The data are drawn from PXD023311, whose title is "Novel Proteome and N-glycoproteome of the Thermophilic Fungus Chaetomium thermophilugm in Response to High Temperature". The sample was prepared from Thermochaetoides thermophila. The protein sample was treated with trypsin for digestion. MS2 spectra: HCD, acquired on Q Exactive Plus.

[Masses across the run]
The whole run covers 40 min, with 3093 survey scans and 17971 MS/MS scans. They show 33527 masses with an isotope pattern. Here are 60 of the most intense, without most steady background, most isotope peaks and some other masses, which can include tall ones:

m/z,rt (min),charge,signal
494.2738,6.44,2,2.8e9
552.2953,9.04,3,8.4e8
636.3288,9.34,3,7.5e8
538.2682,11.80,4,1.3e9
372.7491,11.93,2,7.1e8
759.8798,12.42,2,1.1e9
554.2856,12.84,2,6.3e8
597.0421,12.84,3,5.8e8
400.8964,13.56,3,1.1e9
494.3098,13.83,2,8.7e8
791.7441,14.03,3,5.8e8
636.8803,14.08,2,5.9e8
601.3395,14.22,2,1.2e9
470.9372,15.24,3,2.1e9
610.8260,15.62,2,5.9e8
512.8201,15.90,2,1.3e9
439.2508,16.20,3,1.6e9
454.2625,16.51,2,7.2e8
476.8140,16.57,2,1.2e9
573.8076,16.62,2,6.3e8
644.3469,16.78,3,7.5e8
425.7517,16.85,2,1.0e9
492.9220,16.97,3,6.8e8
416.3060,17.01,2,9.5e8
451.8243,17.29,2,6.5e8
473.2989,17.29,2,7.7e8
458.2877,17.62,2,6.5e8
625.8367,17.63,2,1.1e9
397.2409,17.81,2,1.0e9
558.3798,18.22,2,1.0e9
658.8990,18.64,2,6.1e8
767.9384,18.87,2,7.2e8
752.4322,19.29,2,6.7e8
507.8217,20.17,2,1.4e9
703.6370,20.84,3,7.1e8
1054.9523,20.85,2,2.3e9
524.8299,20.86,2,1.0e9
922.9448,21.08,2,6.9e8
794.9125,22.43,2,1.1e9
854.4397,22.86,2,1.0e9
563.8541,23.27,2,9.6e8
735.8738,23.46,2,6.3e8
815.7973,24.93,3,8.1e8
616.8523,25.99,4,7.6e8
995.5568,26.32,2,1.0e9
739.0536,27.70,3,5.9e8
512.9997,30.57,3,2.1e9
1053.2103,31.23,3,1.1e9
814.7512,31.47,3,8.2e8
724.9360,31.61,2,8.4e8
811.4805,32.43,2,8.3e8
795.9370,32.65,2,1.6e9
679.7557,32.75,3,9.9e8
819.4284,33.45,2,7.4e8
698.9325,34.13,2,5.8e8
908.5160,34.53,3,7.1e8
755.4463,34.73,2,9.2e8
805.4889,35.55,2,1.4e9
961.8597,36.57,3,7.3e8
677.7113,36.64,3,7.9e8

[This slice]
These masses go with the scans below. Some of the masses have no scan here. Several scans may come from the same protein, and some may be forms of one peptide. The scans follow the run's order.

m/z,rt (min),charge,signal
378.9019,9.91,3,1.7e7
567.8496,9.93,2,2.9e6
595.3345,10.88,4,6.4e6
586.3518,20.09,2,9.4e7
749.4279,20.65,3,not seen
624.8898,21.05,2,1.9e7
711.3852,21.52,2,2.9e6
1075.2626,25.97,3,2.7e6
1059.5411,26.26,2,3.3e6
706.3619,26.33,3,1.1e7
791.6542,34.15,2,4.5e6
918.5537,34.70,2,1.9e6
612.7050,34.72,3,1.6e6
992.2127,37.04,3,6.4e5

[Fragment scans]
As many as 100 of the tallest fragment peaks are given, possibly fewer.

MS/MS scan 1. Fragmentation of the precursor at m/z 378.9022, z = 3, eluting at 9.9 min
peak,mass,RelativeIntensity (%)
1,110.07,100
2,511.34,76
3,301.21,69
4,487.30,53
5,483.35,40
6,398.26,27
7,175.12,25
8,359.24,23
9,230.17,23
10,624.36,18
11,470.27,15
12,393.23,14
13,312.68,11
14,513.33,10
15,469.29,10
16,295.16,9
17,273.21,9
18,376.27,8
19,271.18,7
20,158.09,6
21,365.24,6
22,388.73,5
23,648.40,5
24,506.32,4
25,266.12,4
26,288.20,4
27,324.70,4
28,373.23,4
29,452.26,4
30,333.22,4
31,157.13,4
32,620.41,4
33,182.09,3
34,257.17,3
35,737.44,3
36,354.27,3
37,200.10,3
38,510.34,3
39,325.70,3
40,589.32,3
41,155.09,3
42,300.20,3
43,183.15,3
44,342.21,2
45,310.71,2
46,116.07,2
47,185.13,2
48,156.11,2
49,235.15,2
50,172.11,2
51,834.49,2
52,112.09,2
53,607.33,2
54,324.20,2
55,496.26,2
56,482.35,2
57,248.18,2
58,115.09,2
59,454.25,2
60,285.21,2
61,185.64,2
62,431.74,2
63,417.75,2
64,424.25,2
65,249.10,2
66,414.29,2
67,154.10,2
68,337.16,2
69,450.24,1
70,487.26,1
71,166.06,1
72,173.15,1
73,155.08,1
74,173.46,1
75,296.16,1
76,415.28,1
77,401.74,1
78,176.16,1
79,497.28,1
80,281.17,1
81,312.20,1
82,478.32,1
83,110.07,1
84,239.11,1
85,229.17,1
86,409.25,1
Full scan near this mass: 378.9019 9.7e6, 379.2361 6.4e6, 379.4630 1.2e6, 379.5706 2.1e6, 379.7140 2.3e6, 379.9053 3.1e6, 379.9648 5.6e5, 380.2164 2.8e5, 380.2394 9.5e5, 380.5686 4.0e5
Peak assignments:
m/z 110.07: immonium H
m/z 112.09: immonium R-NH3
m/z 157.13: int(AL-CO)
m/z 158.09: y1-NH3
m/z 172.11: int(QA-CO)
m/z 175.12: y1
m/z 185.13: int(AL)
m/z 200.10: int(QA)
m/z 230.17: intact tag
m/z 266.12: int(HQ)
m/z 271.18: y2-NH3
m/z 273.21: a1
m/z 288.20: y2
m/z 301.21: b1
m/z 312.68: y5 2+
m/z 324.70: b4 2+
m/z 337.16: int(HQA)
m/z 342.21: y3-NH3
m/z 359.24: y3
m/z 373.23: precursor-NH3 3+
m/z 388.73: b5 2+
m/z 398.26: b2
m/z 417.75: y7 2+
m/z 424.25: b6 2+
m/z 450.24: int(LHQA)
m/z 469.29: y4-H2O
m/z 470.27: y4-NH3
m/z 483.35: a3
m/z 487.30: y4
m/z 511.34: b3
m/z 607.33: y5-NH3
m/z 620.41: a4
m/z 624.36: y5
m/z 648.40: b4
m/z 737.44: y6
m/z 834.49: y7
Top candidate: (tmt)-APLHQALR
Confidence: 99%
Runners-up: nothing close
Protein: Uncharacterized protein (CTHT_0043610, G0S8W0, Chaetomium thermophilum)

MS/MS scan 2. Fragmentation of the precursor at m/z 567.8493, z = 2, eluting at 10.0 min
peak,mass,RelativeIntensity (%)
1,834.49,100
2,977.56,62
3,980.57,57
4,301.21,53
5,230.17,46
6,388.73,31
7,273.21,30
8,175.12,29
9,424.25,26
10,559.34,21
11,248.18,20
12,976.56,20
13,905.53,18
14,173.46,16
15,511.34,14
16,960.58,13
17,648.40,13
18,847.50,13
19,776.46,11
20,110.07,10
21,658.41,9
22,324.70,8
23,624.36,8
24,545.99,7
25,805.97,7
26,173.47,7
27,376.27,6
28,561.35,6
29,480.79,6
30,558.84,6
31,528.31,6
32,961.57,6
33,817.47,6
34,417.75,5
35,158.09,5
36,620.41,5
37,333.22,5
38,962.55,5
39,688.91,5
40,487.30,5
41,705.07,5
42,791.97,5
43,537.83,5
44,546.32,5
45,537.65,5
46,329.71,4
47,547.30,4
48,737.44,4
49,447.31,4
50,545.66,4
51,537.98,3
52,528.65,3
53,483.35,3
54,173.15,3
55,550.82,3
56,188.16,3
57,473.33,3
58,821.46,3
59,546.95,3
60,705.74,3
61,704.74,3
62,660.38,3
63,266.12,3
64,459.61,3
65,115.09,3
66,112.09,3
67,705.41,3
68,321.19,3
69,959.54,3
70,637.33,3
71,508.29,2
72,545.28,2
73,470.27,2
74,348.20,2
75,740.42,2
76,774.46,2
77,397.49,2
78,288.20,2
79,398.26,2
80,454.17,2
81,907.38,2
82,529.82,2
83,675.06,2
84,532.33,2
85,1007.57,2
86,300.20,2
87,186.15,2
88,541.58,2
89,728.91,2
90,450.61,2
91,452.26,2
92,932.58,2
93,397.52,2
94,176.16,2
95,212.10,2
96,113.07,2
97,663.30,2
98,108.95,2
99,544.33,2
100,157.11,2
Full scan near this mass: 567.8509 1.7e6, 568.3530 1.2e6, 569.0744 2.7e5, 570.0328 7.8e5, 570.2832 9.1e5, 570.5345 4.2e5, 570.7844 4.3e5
The same neutral mass as scan 1, in a different charge state and at about the same time. Shared peaks include that scan's b6 2+, y1, y2, y4, y5, y6, y7 and y7 2+.
Peak assignments:
m/z 110.07: immonium H
m/z 112.09: immonium R-NH3
m/z 157.11: y1-H2O
m/z 158.09: y1-NH3
m/z 175.12: y1
m/z 230.17: intact tag
m/z 266.12: int(HQ)
m/z 273.21: a1
m/z 288.20: y2
m/z 301.21: b1
m/z 324.70: b4 2+
m/z 348.20: int(PLH)
m/z 388.73: b5 2+
m/z 398.26: b2
m/z 417.75: y7 2+
m/z 424.25: b6 2+
m/z 470.27: y4-NH3
m/z 480.79: b7 2+
m/z 483.35: a3
m/z 487.30: y4
m/z 511.34: b3
m/z 547.30: int(PLHQA)
m/z 558.84: precursor-H2O 2+
m/z 559.34: precursor-NH3 2+
m/z 620.41: a4
m/z 624.36: y5
m/z 648.40: b4
m/z 660.38: int(PLHQAL)
m/z 737.44: y6
m/z 776.46: b5
m/z 817.47: y7-NH3
m/z 834.49: y7
m/z 847.50: b6
m/z 932.58: a7
m/z 960.58: b7
Top candidate: (tmt)-APLHQALR
Confidence: 99%
Runners-up: nothing close
Protein: Uncharacterized protein (CTHT_0043610, G0S8W0, Chaetomium thermophilum)

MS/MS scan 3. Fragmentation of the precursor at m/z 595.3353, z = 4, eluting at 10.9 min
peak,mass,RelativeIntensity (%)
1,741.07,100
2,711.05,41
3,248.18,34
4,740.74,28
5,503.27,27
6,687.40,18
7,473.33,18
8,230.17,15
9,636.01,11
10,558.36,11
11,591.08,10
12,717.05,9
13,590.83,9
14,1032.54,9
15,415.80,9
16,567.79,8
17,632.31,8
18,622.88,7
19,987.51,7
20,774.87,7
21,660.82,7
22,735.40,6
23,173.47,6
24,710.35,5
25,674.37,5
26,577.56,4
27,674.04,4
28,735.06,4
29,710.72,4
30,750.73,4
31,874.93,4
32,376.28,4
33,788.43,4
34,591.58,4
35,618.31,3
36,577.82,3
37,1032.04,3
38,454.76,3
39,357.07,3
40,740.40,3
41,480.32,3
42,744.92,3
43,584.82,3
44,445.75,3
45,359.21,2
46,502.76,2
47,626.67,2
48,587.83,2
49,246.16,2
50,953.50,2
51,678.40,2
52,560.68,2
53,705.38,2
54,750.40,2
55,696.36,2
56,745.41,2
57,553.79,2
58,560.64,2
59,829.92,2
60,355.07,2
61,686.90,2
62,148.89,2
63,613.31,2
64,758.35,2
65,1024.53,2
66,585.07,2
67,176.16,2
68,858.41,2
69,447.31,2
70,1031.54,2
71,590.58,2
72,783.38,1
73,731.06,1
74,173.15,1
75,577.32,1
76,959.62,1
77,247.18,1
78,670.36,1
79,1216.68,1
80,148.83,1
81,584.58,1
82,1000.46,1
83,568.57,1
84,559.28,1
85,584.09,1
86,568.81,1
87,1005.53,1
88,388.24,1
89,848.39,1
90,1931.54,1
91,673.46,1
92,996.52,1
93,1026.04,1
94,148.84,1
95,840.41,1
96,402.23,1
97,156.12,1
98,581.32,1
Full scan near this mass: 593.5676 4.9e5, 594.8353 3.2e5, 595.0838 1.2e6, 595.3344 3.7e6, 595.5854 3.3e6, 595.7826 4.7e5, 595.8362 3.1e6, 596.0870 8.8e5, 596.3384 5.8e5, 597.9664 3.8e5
Peak assignments: no ion series assigned
Top candidate: no peptide assigned

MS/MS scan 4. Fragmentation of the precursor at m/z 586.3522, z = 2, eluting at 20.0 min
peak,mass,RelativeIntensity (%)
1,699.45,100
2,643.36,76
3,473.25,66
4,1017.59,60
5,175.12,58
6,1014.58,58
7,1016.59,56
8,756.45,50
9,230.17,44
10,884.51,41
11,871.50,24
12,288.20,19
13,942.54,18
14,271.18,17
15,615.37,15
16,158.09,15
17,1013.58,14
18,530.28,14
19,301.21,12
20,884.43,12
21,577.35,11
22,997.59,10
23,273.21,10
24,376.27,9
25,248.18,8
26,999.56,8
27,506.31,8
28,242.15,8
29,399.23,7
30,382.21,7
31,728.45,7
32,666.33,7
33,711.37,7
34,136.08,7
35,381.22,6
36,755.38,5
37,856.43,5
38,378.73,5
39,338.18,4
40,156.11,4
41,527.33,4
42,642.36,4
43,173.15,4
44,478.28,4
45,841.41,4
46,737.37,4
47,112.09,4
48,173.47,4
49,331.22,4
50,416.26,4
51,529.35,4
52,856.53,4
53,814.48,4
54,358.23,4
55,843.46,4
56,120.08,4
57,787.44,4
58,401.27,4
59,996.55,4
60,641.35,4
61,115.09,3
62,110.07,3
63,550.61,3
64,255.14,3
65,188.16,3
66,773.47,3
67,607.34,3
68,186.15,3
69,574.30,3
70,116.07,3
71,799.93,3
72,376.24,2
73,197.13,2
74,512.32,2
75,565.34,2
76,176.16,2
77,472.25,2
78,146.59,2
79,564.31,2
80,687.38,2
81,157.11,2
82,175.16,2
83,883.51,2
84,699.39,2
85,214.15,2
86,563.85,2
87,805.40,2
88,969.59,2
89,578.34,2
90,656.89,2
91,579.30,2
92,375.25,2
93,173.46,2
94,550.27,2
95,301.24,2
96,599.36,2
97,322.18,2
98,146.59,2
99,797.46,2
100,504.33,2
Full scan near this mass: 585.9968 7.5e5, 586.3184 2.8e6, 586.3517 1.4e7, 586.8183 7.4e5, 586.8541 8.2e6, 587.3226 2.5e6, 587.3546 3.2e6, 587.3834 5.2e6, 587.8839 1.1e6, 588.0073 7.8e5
Peak assignments:
m/z 112.09: immonium R-NH3
m/z 157.11: y1-H2O
m/z 158.09: y1-NH3
m/z 175.12: y1
m/z 214.15: int(IQ-CO)
m/z 230.17: intact tag
m/z 242.15: int(IQ)
m/z 271.18: y2-NH3
m/z 273.21: a1
m/z 288.20: y2
m/z 301.21: b1
m/z 358.23: b2
m/z 399.23: y3-NH3
m/z 416.26: y3
m/z 473.25: b3
m/z 512.32: y4-NH3
m/z 529.35: y4
m/z 530.28: b4
m/z 577.35: precursor-H2O 2+
m/z 615.37: a5
m/z 643.36: b5
m/z 699.45: y6
m/z 728.45: a6
m/z 756.45: b6
m/z 814.48: y7
m/z 871.50: y8
m/z 884.51: b7
m/z 969.59: a8
m/z 997.59: b8
Top candidate: (tmt)-AGDGLIQIR
Confidence: 99%
Runners-up: nothing close
Protein: Prohibitin (CTHT_0063420, G0SEE1, Chaetomium thermophilum)

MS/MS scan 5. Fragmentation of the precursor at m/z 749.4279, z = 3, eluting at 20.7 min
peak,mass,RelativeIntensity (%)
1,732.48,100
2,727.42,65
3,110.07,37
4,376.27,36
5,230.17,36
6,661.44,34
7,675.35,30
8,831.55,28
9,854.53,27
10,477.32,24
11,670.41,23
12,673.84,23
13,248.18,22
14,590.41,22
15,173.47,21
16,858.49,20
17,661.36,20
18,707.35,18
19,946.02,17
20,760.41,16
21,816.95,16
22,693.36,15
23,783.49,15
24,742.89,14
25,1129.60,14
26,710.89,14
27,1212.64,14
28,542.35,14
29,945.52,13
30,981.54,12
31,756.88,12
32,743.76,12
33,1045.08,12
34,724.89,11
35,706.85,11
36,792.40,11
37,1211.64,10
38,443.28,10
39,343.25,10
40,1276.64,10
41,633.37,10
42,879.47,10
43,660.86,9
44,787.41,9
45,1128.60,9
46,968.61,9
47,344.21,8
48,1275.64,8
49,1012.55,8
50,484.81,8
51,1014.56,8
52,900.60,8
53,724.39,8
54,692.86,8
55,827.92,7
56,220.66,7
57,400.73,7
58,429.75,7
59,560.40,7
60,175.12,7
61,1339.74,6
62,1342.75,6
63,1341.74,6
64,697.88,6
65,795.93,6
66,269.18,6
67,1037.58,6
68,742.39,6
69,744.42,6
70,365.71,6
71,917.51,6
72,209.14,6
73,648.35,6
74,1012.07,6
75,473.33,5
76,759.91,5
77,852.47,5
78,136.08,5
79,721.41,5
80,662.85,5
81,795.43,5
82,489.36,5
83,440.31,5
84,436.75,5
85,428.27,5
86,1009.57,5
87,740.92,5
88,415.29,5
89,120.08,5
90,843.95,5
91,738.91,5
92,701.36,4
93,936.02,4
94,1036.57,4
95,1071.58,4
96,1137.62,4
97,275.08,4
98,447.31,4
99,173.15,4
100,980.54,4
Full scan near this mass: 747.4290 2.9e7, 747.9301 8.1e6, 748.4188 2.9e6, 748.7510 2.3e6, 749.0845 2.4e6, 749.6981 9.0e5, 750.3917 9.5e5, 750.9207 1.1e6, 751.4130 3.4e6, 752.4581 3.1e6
Peak assignments:
m/z 230.17: intact tag
m/z 376.27: y1
m/z 489.36: y2
m/z 560.40: y3
m/z 673.84: b8 2+
m/z 743.76: precursor-NH3 3+
m/z 787.41: b10 2+
m/z 843.95: b11 2+
m/z 879.47: b12 2+
m/z 900.60: y6
m/z 936.02: b13 2+
Top candidate: (tmt)-EAEEK(tmt)GEDLNIAIK(tmt)
Confidence: 25%
Runners-up: nothing close
Protein: Potassium channel tetramerisation-type BTB domain-containing protein (CTHT_0015260, G0S1Y2, Chaetomium thermophilum), if the peptide is right

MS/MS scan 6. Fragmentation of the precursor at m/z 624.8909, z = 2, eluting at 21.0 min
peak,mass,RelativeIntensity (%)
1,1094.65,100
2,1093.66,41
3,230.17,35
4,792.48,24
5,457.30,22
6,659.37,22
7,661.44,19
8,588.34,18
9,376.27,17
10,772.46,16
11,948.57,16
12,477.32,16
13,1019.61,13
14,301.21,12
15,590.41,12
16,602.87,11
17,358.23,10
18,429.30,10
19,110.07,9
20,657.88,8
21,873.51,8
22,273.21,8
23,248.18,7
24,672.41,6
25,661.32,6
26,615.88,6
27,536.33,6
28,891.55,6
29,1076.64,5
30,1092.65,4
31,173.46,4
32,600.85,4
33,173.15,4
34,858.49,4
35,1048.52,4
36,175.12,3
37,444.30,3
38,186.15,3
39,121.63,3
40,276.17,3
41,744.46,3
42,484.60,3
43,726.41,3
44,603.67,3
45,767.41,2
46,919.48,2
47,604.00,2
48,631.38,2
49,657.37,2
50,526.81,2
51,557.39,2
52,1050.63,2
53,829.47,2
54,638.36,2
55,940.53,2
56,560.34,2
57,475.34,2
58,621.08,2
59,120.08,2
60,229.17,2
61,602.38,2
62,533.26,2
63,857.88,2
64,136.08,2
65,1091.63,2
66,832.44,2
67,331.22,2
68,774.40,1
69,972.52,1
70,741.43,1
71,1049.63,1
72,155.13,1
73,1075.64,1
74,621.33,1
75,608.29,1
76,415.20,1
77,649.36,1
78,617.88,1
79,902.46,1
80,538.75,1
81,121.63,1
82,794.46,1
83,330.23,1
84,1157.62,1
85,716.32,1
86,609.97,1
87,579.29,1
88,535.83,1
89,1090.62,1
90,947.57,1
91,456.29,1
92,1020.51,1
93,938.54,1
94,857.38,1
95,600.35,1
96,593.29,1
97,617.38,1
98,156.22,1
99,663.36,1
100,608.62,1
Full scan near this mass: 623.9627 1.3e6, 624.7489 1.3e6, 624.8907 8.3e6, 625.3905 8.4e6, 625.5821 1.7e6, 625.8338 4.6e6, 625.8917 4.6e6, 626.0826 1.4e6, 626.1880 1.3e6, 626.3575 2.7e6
Peak assignments:
m/z 230.17: intact tag
m/z 273.21: a1
m/z 301.21: b1
m/z 330.23: a2
m/z 358.23: b2
m/z 376.27: y1
m/z 429.30: a3
m/z 457.30: b3
m/z 477.32: y2
m/z 560.34: a4
m/z 588.34: b4
m/z 590.41: y3
m/z 615.88: precursor-H2O 2+
m/z 631.38: a5
m/z 659.37: b5
m/z 661.44: y4
m/z 744.46: a6
m/z 772.46: b6
m/z 792.48: y5
m/z 873.51: b7
m/z 891.55: y6
m/z 948.57: y7
Top candidate: (tmt)-AGVMALTK(tmt)
Confidence: 99%
Runners-up: nothing close
Protein: Short chain dehydrogenase-like protein (CTHT_0014840, G0S1U4, Chaetomium thermophilum)

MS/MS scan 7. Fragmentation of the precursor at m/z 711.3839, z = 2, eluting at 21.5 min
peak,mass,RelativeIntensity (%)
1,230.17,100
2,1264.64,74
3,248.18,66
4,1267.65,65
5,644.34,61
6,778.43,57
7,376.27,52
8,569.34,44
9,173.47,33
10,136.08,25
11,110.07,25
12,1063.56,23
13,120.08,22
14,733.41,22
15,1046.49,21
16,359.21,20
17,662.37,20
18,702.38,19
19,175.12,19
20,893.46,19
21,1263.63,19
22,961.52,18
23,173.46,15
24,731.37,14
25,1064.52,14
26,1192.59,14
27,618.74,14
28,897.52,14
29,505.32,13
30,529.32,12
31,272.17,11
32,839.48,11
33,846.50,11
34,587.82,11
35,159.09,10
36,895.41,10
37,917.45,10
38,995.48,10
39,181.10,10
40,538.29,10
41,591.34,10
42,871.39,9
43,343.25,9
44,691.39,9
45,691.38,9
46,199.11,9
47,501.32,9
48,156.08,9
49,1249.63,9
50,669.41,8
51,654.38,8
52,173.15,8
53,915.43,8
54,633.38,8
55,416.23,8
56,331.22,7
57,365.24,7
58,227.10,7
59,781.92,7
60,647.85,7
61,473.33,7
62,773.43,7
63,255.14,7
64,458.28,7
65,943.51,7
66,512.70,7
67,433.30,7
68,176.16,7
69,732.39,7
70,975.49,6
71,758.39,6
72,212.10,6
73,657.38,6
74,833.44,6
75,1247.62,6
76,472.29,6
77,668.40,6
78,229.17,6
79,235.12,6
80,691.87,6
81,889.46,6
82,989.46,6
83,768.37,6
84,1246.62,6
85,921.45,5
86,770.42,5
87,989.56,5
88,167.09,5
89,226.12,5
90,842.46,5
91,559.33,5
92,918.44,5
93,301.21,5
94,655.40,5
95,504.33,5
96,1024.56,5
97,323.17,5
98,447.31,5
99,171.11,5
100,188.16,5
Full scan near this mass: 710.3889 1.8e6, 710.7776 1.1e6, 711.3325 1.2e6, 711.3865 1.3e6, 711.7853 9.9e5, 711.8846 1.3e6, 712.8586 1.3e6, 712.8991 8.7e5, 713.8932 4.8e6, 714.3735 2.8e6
Peak assignments:
m/z 159.09: immonium W
m/z 230.17: intact tag
m/z 331.22: a1
m/z 359.21: b1
m/z 376.27: y1
m/z 416.23: b2
m/z 501.32: a3
m/z 505.32: y2
m/z 529.32: b3
m/z 644.34: b4
m/z 702.38: precursor-H2O 2+
m/z 731.37: b5
m/z 778.43: y4
m/z 889.46: a6
m/z 893.46: y5
m/z 917.45: b6
m/z 1046.49: b7
m/z 1063.56: y7
Top candidate: (tmt)-EGLDSWEK(tmt)
Confidence: 99%
Runners-up: nothing close
Protein: Armadillo-like helical domain-containing protein (CTHT_0000950, G0RYX8, Chaetomium thermophilum)

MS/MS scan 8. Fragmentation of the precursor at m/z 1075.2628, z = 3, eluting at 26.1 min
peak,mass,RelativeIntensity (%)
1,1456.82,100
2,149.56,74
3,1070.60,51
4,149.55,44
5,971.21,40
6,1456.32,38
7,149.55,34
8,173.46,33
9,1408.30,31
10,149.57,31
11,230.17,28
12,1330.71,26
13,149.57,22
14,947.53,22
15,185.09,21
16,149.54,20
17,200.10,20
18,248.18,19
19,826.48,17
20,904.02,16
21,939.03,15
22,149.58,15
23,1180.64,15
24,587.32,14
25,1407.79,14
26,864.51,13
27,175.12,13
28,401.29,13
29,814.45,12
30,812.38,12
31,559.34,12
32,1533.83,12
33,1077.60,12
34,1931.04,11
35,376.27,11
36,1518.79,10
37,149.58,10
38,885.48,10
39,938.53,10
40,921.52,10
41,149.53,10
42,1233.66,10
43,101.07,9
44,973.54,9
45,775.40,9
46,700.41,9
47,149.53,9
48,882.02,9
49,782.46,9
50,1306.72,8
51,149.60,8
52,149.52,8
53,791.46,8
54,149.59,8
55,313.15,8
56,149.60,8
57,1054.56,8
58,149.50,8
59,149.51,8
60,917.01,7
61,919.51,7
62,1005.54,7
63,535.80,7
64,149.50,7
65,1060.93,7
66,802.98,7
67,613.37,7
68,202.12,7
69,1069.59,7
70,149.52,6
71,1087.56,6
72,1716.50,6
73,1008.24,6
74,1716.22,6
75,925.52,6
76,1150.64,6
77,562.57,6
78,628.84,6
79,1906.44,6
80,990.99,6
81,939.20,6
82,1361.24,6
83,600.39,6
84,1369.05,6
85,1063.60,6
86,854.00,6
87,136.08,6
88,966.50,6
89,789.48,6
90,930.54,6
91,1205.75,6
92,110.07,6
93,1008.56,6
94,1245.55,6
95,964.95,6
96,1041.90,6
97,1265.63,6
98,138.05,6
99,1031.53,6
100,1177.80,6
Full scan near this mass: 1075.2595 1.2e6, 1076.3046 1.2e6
Peak assignments:
m/z 101.07: immonium Q
m/z 136.08: immonium Y
m/z 175.12: y1
m/z 185.09: b2
m/z 230.17: intact tag
m/z 313.15: b3
m/z 401.29: y3
m/z 535.80: y10 2+
m/z 559.34: b8 2+
m/z 613.37: y5
m/z 802.98: b13 2+
m/z 826.48: y8
m/z 864.51: b6
m/z 904.02: b15 2+
m/z 938.53: b16-H2O 2+
m/z 939.03: b16-NH3 2+
m/z 947.53: b16 2+
m/z 971.21: y25 3+
m/z 973.54: y9
m/z 1005.54: y19 2+
m/z 1069.59: precursor-NH3 3+
m/z 1070.60: y10
m/z 1077.60: b18 2+
m/z 1180.64: y22 2+
m/z 1233.66: y11
m/z 1330.71: y12
m/z 1407.79: y24 2+
m/z 1408.30: y24 2+ iso1
m/z 1456.32: y25 2+
m/z 1456.82: y25 2+ iso1
m/z 1518.79: y14
Top candidate: (ac)-AAQPPK(tmt)PRPPPPVTTSPYPFAAAPDIIR
Confidence: 99%
Runners-up: nothing close
Protein: RING-type E3 ubiquitin transferase (CTHT_0056730, G0SCC5, Chaetomium thermophilum)

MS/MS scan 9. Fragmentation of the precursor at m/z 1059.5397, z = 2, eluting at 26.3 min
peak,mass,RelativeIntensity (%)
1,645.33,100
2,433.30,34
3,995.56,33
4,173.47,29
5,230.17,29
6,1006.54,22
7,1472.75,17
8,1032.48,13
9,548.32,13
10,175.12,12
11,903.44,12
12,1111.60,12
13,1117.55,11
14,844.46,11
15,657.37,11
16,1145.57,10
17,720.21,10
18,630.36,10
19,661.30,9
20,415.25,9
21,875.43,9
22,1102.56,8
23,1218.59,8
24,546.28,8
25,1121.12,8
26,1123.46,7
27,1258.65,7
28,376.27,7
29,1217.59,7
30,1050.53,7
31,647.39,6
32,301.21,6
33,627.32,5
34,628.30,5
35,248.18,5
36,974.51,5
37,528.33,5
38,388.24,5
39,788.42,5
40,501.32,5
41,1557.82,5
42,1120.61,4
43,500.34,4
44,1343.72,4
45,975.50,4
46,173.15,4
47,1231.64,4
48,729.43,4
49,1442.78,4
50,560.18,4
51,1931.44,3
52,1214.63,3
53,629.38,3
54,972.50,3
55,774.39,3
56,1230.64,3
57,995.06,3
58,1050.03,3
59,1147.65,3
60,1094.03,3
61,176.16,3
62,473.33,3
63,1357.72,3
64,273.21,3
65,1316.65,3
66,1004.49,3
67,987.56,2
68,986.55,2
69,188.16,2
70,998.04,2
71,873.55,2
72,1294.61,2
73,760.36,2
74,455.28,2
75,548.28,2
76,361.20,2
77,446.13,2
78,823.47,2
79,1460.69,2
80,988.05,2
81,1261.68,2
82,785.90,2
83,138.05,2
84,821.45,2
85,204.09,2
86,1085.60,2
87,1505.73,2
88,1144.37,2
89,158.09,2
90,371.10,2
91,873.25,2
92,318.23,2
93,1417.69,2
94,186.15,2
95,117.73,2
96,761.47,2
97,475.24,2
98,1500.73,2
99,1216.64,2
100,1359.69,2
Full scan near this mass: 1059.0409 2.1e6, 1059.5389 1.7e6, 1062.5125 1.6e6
Peak assignments:
m/z 158.09: y1-NH3
m/z 175.12: y1
m/z 230.17: intact tag
m/z 273.21: a1
m/z 301.21: b1
m/z 415.25: b2
m/z 500.34: a3
m/z 528.33: b3
m/z 548.28: y5
m/z 627.32: y6-H2O
m/z 628.30: y6-NH3
m/z 629.38: a4
m/z 645.33: y6
m/z 657.37: b4
m/z 760.36: y7
m/z 788.42: b5
m/z 903.44: b6
m/z 972.50: y9
m/z 1004.49: a7
m/z 1032.48: b7
m/z 1050.03: precursor-H2O 2+
m/z 1050.53: precursor-NH3 2+
m/z 1085.60: y10
m/z 1145.57: b8
m/z 1214.63: y11
m/z 1258.65: b9
m/z 1357.72: b10
m/z 1460.69: y13
m/z 1472.75: b11
Top candidate: (tmt)-ANIEMDEIIVDPSSAQR via the M+1 peak
Confidence: 99%
Runners-up: nothing close
Protein: Hpc2-related domain-containing protein (CTHT_0017310, G0S2I1, Chaetomium thermophilum)

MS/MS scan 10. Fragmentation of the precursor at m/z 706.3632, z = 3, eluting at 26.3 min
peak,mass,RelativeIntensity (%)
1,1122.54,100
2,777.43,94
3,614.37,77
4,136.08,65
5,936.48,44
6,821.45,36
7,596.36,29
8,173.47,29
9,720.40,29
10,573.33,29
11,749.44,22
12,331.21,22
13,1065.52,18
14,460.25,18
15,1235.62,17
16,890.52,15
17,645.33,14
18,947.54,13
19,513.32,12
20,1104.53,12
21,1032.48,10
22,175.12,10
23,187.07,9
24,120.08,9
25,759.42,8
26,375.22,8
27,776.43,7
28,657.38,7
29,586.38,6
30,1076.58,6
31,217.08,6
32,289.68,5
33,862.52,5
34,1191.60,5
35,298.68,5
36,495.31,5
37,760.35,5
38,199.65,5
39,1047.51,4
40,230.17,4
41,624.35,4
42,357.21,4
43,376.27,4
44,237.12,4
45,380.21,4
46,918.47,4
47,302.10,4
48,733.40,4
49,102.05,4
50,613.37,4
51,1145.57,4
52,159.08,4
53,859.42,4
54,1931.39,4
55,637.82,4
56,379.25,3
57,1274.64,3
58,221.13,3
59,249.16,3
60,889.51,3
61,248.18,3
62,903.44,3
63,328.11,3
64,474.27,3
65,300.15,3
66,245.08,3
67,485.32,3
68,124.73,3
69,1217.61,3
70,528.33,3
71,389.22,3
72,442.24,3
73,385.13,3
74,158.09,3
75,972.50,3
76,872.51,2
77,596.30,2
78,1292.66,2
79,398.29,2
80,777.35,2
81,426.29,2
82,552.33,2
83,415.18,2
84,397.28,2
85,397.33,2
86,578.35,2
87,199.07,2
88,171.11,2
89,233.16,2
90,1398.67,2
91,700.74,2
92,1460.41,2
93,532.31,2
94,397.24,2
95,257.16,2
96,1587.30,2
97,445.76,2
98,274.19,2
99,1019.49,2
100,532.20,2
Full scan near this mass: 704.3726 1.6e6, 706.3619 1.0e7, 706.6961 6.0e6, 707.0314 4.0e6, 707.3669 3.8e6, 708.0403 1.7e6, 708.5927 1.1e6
Peak assignments:
m/z 102.05: immonium E
m/z 158.09: y1-NH3
m/z 175.12: y1
m/z 230.17: intact tag
m/z 397.24: b2-H2O
m/z 528.33: b3
m/z 645.33: y6
m/z 657.38: b4
m/z 760.35: y7
m/z 859.42: y8
m/z 903.44: b6
m/z 972.50: y9
m/z 1032.48: b7
m/z 1145.57: b8
Top candidate: (tmt)-ANIEMDEIIVDPSSAQR
Confidence: 80%
Runners-up: nothing close
Protein: Hpc2-related domain-containing protein (CTHT_0017310, G0S2I1, Chaetomium thermophilum), if the peptide is right

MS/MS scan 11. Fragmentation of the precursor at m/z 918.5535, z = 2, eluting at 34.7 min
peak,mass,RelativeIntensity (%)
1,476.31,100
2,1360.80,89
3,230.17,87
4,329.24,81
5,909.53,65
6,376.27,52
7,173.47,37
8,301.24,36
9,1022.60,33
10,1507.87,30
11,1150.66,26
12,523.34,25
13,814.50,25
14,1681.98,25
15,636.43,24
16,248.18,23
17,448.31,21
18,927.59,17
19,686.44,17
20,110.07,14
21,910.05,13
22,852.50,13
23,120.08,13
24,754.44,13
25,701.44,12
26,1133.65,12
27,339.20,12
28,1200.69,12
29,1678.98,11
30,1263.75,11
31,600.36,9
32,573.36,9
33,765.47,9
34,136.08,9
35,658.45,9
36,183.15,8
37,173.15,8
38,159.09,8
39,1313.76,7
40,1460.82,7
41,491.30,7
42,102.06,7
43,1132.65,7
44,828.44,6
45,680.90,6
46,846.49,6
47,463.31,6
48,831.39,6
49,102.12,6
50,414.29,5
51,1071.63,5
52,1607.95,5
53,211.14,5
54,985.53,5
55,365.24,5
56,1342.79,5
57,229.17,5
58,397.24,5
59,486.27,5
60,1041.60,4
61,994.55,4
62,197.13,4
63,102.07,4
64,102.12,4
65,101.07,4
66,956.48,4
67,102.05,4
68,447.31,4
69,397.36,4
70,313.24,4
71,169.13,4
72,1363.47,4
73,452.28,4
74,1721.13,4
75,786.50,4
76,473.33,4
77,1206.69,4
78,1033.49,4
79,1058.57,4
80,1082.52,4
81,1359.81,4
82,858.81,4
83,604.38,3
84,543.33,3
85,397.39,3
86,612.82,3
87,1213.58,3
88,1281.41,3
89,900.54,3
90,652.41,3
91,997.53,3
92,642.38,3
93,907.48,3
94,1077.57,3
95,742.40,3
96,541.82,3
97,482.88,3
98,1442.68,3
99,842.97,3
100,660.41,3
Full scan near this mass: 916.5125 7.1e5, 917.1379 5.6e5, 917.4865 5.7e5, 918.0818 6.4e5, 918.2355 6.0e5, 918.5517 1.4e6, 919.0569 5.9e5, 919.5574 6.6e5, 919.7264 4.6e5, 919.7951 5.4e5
Peak assignments:
m/z 101.07: immonium Q
m/z 102.05: immonium E
m/z 120.08: immonium F
m/z 183.15: int(PI-CO)
m/z 211.14: int(PI)
m/z 230.17: intact tag
m/z 301.24: a1
m/z 329.24: b1
m/z 339.20: int(PIQ)
m/z 376.27: y1
m/z 448.31: a2
m/z 452.28: int(PIQI)
m/z 476.31: b2
m/z 486.27: int(FPIQ)
m/z 523.34: y2
m/z 573.36: b3
m/z 636.43: y3
m/z 658.45: a4
m/z 680.90: y10 2+
m/z 686.44: b4
m/z 754.44: y11 2+
m/z 765.47: y4
m/z 786.50: a5
m/z 814.50: b5
m/z 852.50: y5
m/z 909.53: y6
m/z 927.59: b6
m/z 1022.60: y7
m/z 1071.63: b8
m/z 1132.65: y8-H2O
m/z 1150.66: y8
m/z 1200.69: b9
m/z 1263.75: y9
m/z 1313.76: b10
m/z 1342.79: y10-H2O
m/z 1360.80: y10
m/z 1460.82: b11
m/z 1507.87: y11
Top candidate: (tmt)-VFPIQIGSELFK(tmt)
Confidence: 99%
Runners-up: nothing close
Protein: Potassium channel tetramerisation-type BTB domain-containing protein (CTHT_0015260, G0S1Y2, Chaetomium thermophilum)

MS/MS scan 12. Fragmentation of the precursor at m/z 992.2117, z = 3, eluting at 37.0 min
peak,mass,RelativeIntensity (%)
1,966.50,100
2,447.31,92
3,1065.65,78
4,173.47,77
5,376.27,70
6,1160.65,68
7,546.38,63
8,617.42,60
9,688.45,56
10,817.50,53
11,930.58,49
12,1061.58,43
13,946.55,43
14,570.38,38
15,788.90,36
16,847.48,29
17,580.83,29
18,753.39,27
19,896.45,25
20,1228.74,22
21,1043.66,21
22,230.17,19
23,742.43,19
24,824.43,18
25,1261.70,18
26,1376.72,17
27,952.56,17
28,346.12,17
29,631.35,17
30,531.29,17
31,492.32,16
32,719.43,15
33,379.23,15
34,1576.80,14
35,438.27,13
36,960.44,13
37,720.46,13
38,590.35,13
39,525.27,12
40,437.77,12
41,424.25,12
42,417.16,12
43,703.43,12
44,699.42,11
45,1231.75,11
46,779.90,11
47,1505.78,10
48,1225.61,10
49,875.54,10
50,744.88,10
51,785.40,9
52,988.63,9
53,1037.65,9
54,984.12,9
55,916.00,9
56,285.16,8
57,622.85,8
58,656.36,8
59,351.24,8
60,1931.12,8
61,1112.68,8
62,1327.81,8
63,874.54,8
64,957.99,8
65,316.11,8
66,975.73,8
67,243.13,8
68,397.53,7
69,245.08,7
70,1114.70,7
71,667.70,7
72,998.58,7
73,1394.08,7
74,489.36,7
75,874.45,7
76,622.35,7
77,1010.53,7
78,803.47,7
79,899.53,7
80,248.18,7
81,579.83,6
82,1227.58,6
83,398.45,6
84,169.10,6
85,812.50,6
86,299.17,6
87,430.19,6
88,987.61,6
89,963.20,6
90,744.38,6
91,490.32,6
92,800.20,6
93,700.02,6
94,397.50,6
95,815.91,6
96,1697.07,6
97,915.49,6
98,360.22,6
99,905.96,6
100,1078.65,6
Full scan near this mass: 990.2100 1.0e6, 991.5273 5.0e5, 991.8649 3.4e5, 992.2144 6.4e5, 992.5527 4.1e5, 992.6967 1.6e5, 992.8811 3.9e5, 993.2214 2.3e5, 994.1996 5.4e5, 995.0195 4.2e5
Peak assignments:
m/z 230.17: intact tag
m/z 243.13: int(IE)
m/z 245.08: int(DE)
m/z 285.16: int(AVN)
m/z 299.17: int(NAL)
m/z 316.11: int(DEA)
m/z 346.12: int(TDE)
m/z 376.27: y1
m/z 417.16: int(TDEA)
m/z 447.31: y2
m/z 490.32: b2
m/z 546.38: y3
m/z 617.42: y4
m/z 688.45: y5
m/z 719.43: b4
m/z 817.50: y6
m/z 847.48: b5
m/z 930.58: y7
m/z 946.55: b6
m/z 1043.66: y8
m/z 1061.58: b7
m/z 1114.70: y9
m/z 1160.65: b8
m/z 1228.74: y10
m/z 1261.70: b9
m/z 1327.81: y11
m/z 1376.72: b10
m/z 1576.80: b12
Top candidate: (tmt)-FLTQQVDVTDEAAVNALIEAAVAK(tmt)
Confidence: 90%
Runners-up: nothing close
Protein: Short chain dehydrogenase-like protein (CTHT_0014840, G0S1U4, Chaetomium thermophilum)

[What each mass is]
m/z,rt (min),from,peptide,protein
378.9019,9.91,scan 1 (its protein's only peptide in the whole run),(tmt)-APLHQALR,Uncharacterized protein (G0S8W0) (rests on one peptide)
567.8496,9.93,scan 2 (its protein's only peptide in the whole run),(tmt)-APLHQALR,Uncharacterized protein (G0S8W0) (rests on one peptide)
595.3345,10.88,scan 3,not assigned,-
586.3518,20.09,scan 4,(tmt)-AGDGLIQIR,Prohibitin (G0SEE1)
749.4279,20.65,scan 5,(tmt)-EAEEK(tmt)GEDLNIAIK(tmt) (only a guess),"Potassium channel tetramerisation-type BTB domain-containing protein (G0S1Y2), if the peptide is right"
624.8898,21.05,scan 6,(tmt)-AGVMALTK(tmt),Short chain dehydrogenase-like protein (G0S1U4)
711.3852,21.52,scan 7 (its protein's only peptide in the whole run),(tmt)-EGLDSWEK(tmt),Armadillo-like helical domain-containing protein (G0RYX8) (rests on one peptide)
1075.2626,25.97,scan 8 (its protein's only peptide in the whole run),(ac)-AAQPPK(tmt)PRPPPPVTTSPYPFAAAPDIIR,RING-type E3 ubiquitin transferase (G0SCC5) (rests on one peptide)
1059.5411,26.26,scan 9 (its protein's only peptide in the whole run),(tmt)-ANIEMDEIIVDPSSAQR via the M+1 peak,Hpc2-related domain-containing protein (G0S2I1) (rests on one peptide)
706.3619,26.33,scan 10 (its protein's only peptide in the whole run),(tmt)-ANIEMDEIIVDPSSAQR (uncertain),"Hpc2-related domain-containing protein (G0S2I1), if the peptide is right (rests on one peptide)"
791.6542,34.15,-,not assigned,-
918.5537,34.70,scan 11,(tmt)-VFPIQIGSELFK(tmt),Potassium channel tetramerisation-type BTB domain-containing protein (G0S1Y2)
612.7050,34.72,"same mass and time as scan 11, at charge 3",(tmt)-VFPIQIGSELFK(tmt),Potassium channel tetramerisation-type BTB domain-containing protein (G0S1Y2)
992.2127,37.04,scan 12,(tmt)-FLTQQVDVTDEAAVNALIEAAVAK(tmt),Short chain dehydrogenase-like protein (G0S1U4)

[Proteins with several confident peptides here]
- Scans 6 and 12: 2 peptides of Short chain dehydrogenase-like protein (CTHT_0014840, G0S1U4, Chaetomium thermophilum). These scans cover residues 58-81 and 164-171 of its 260 residues.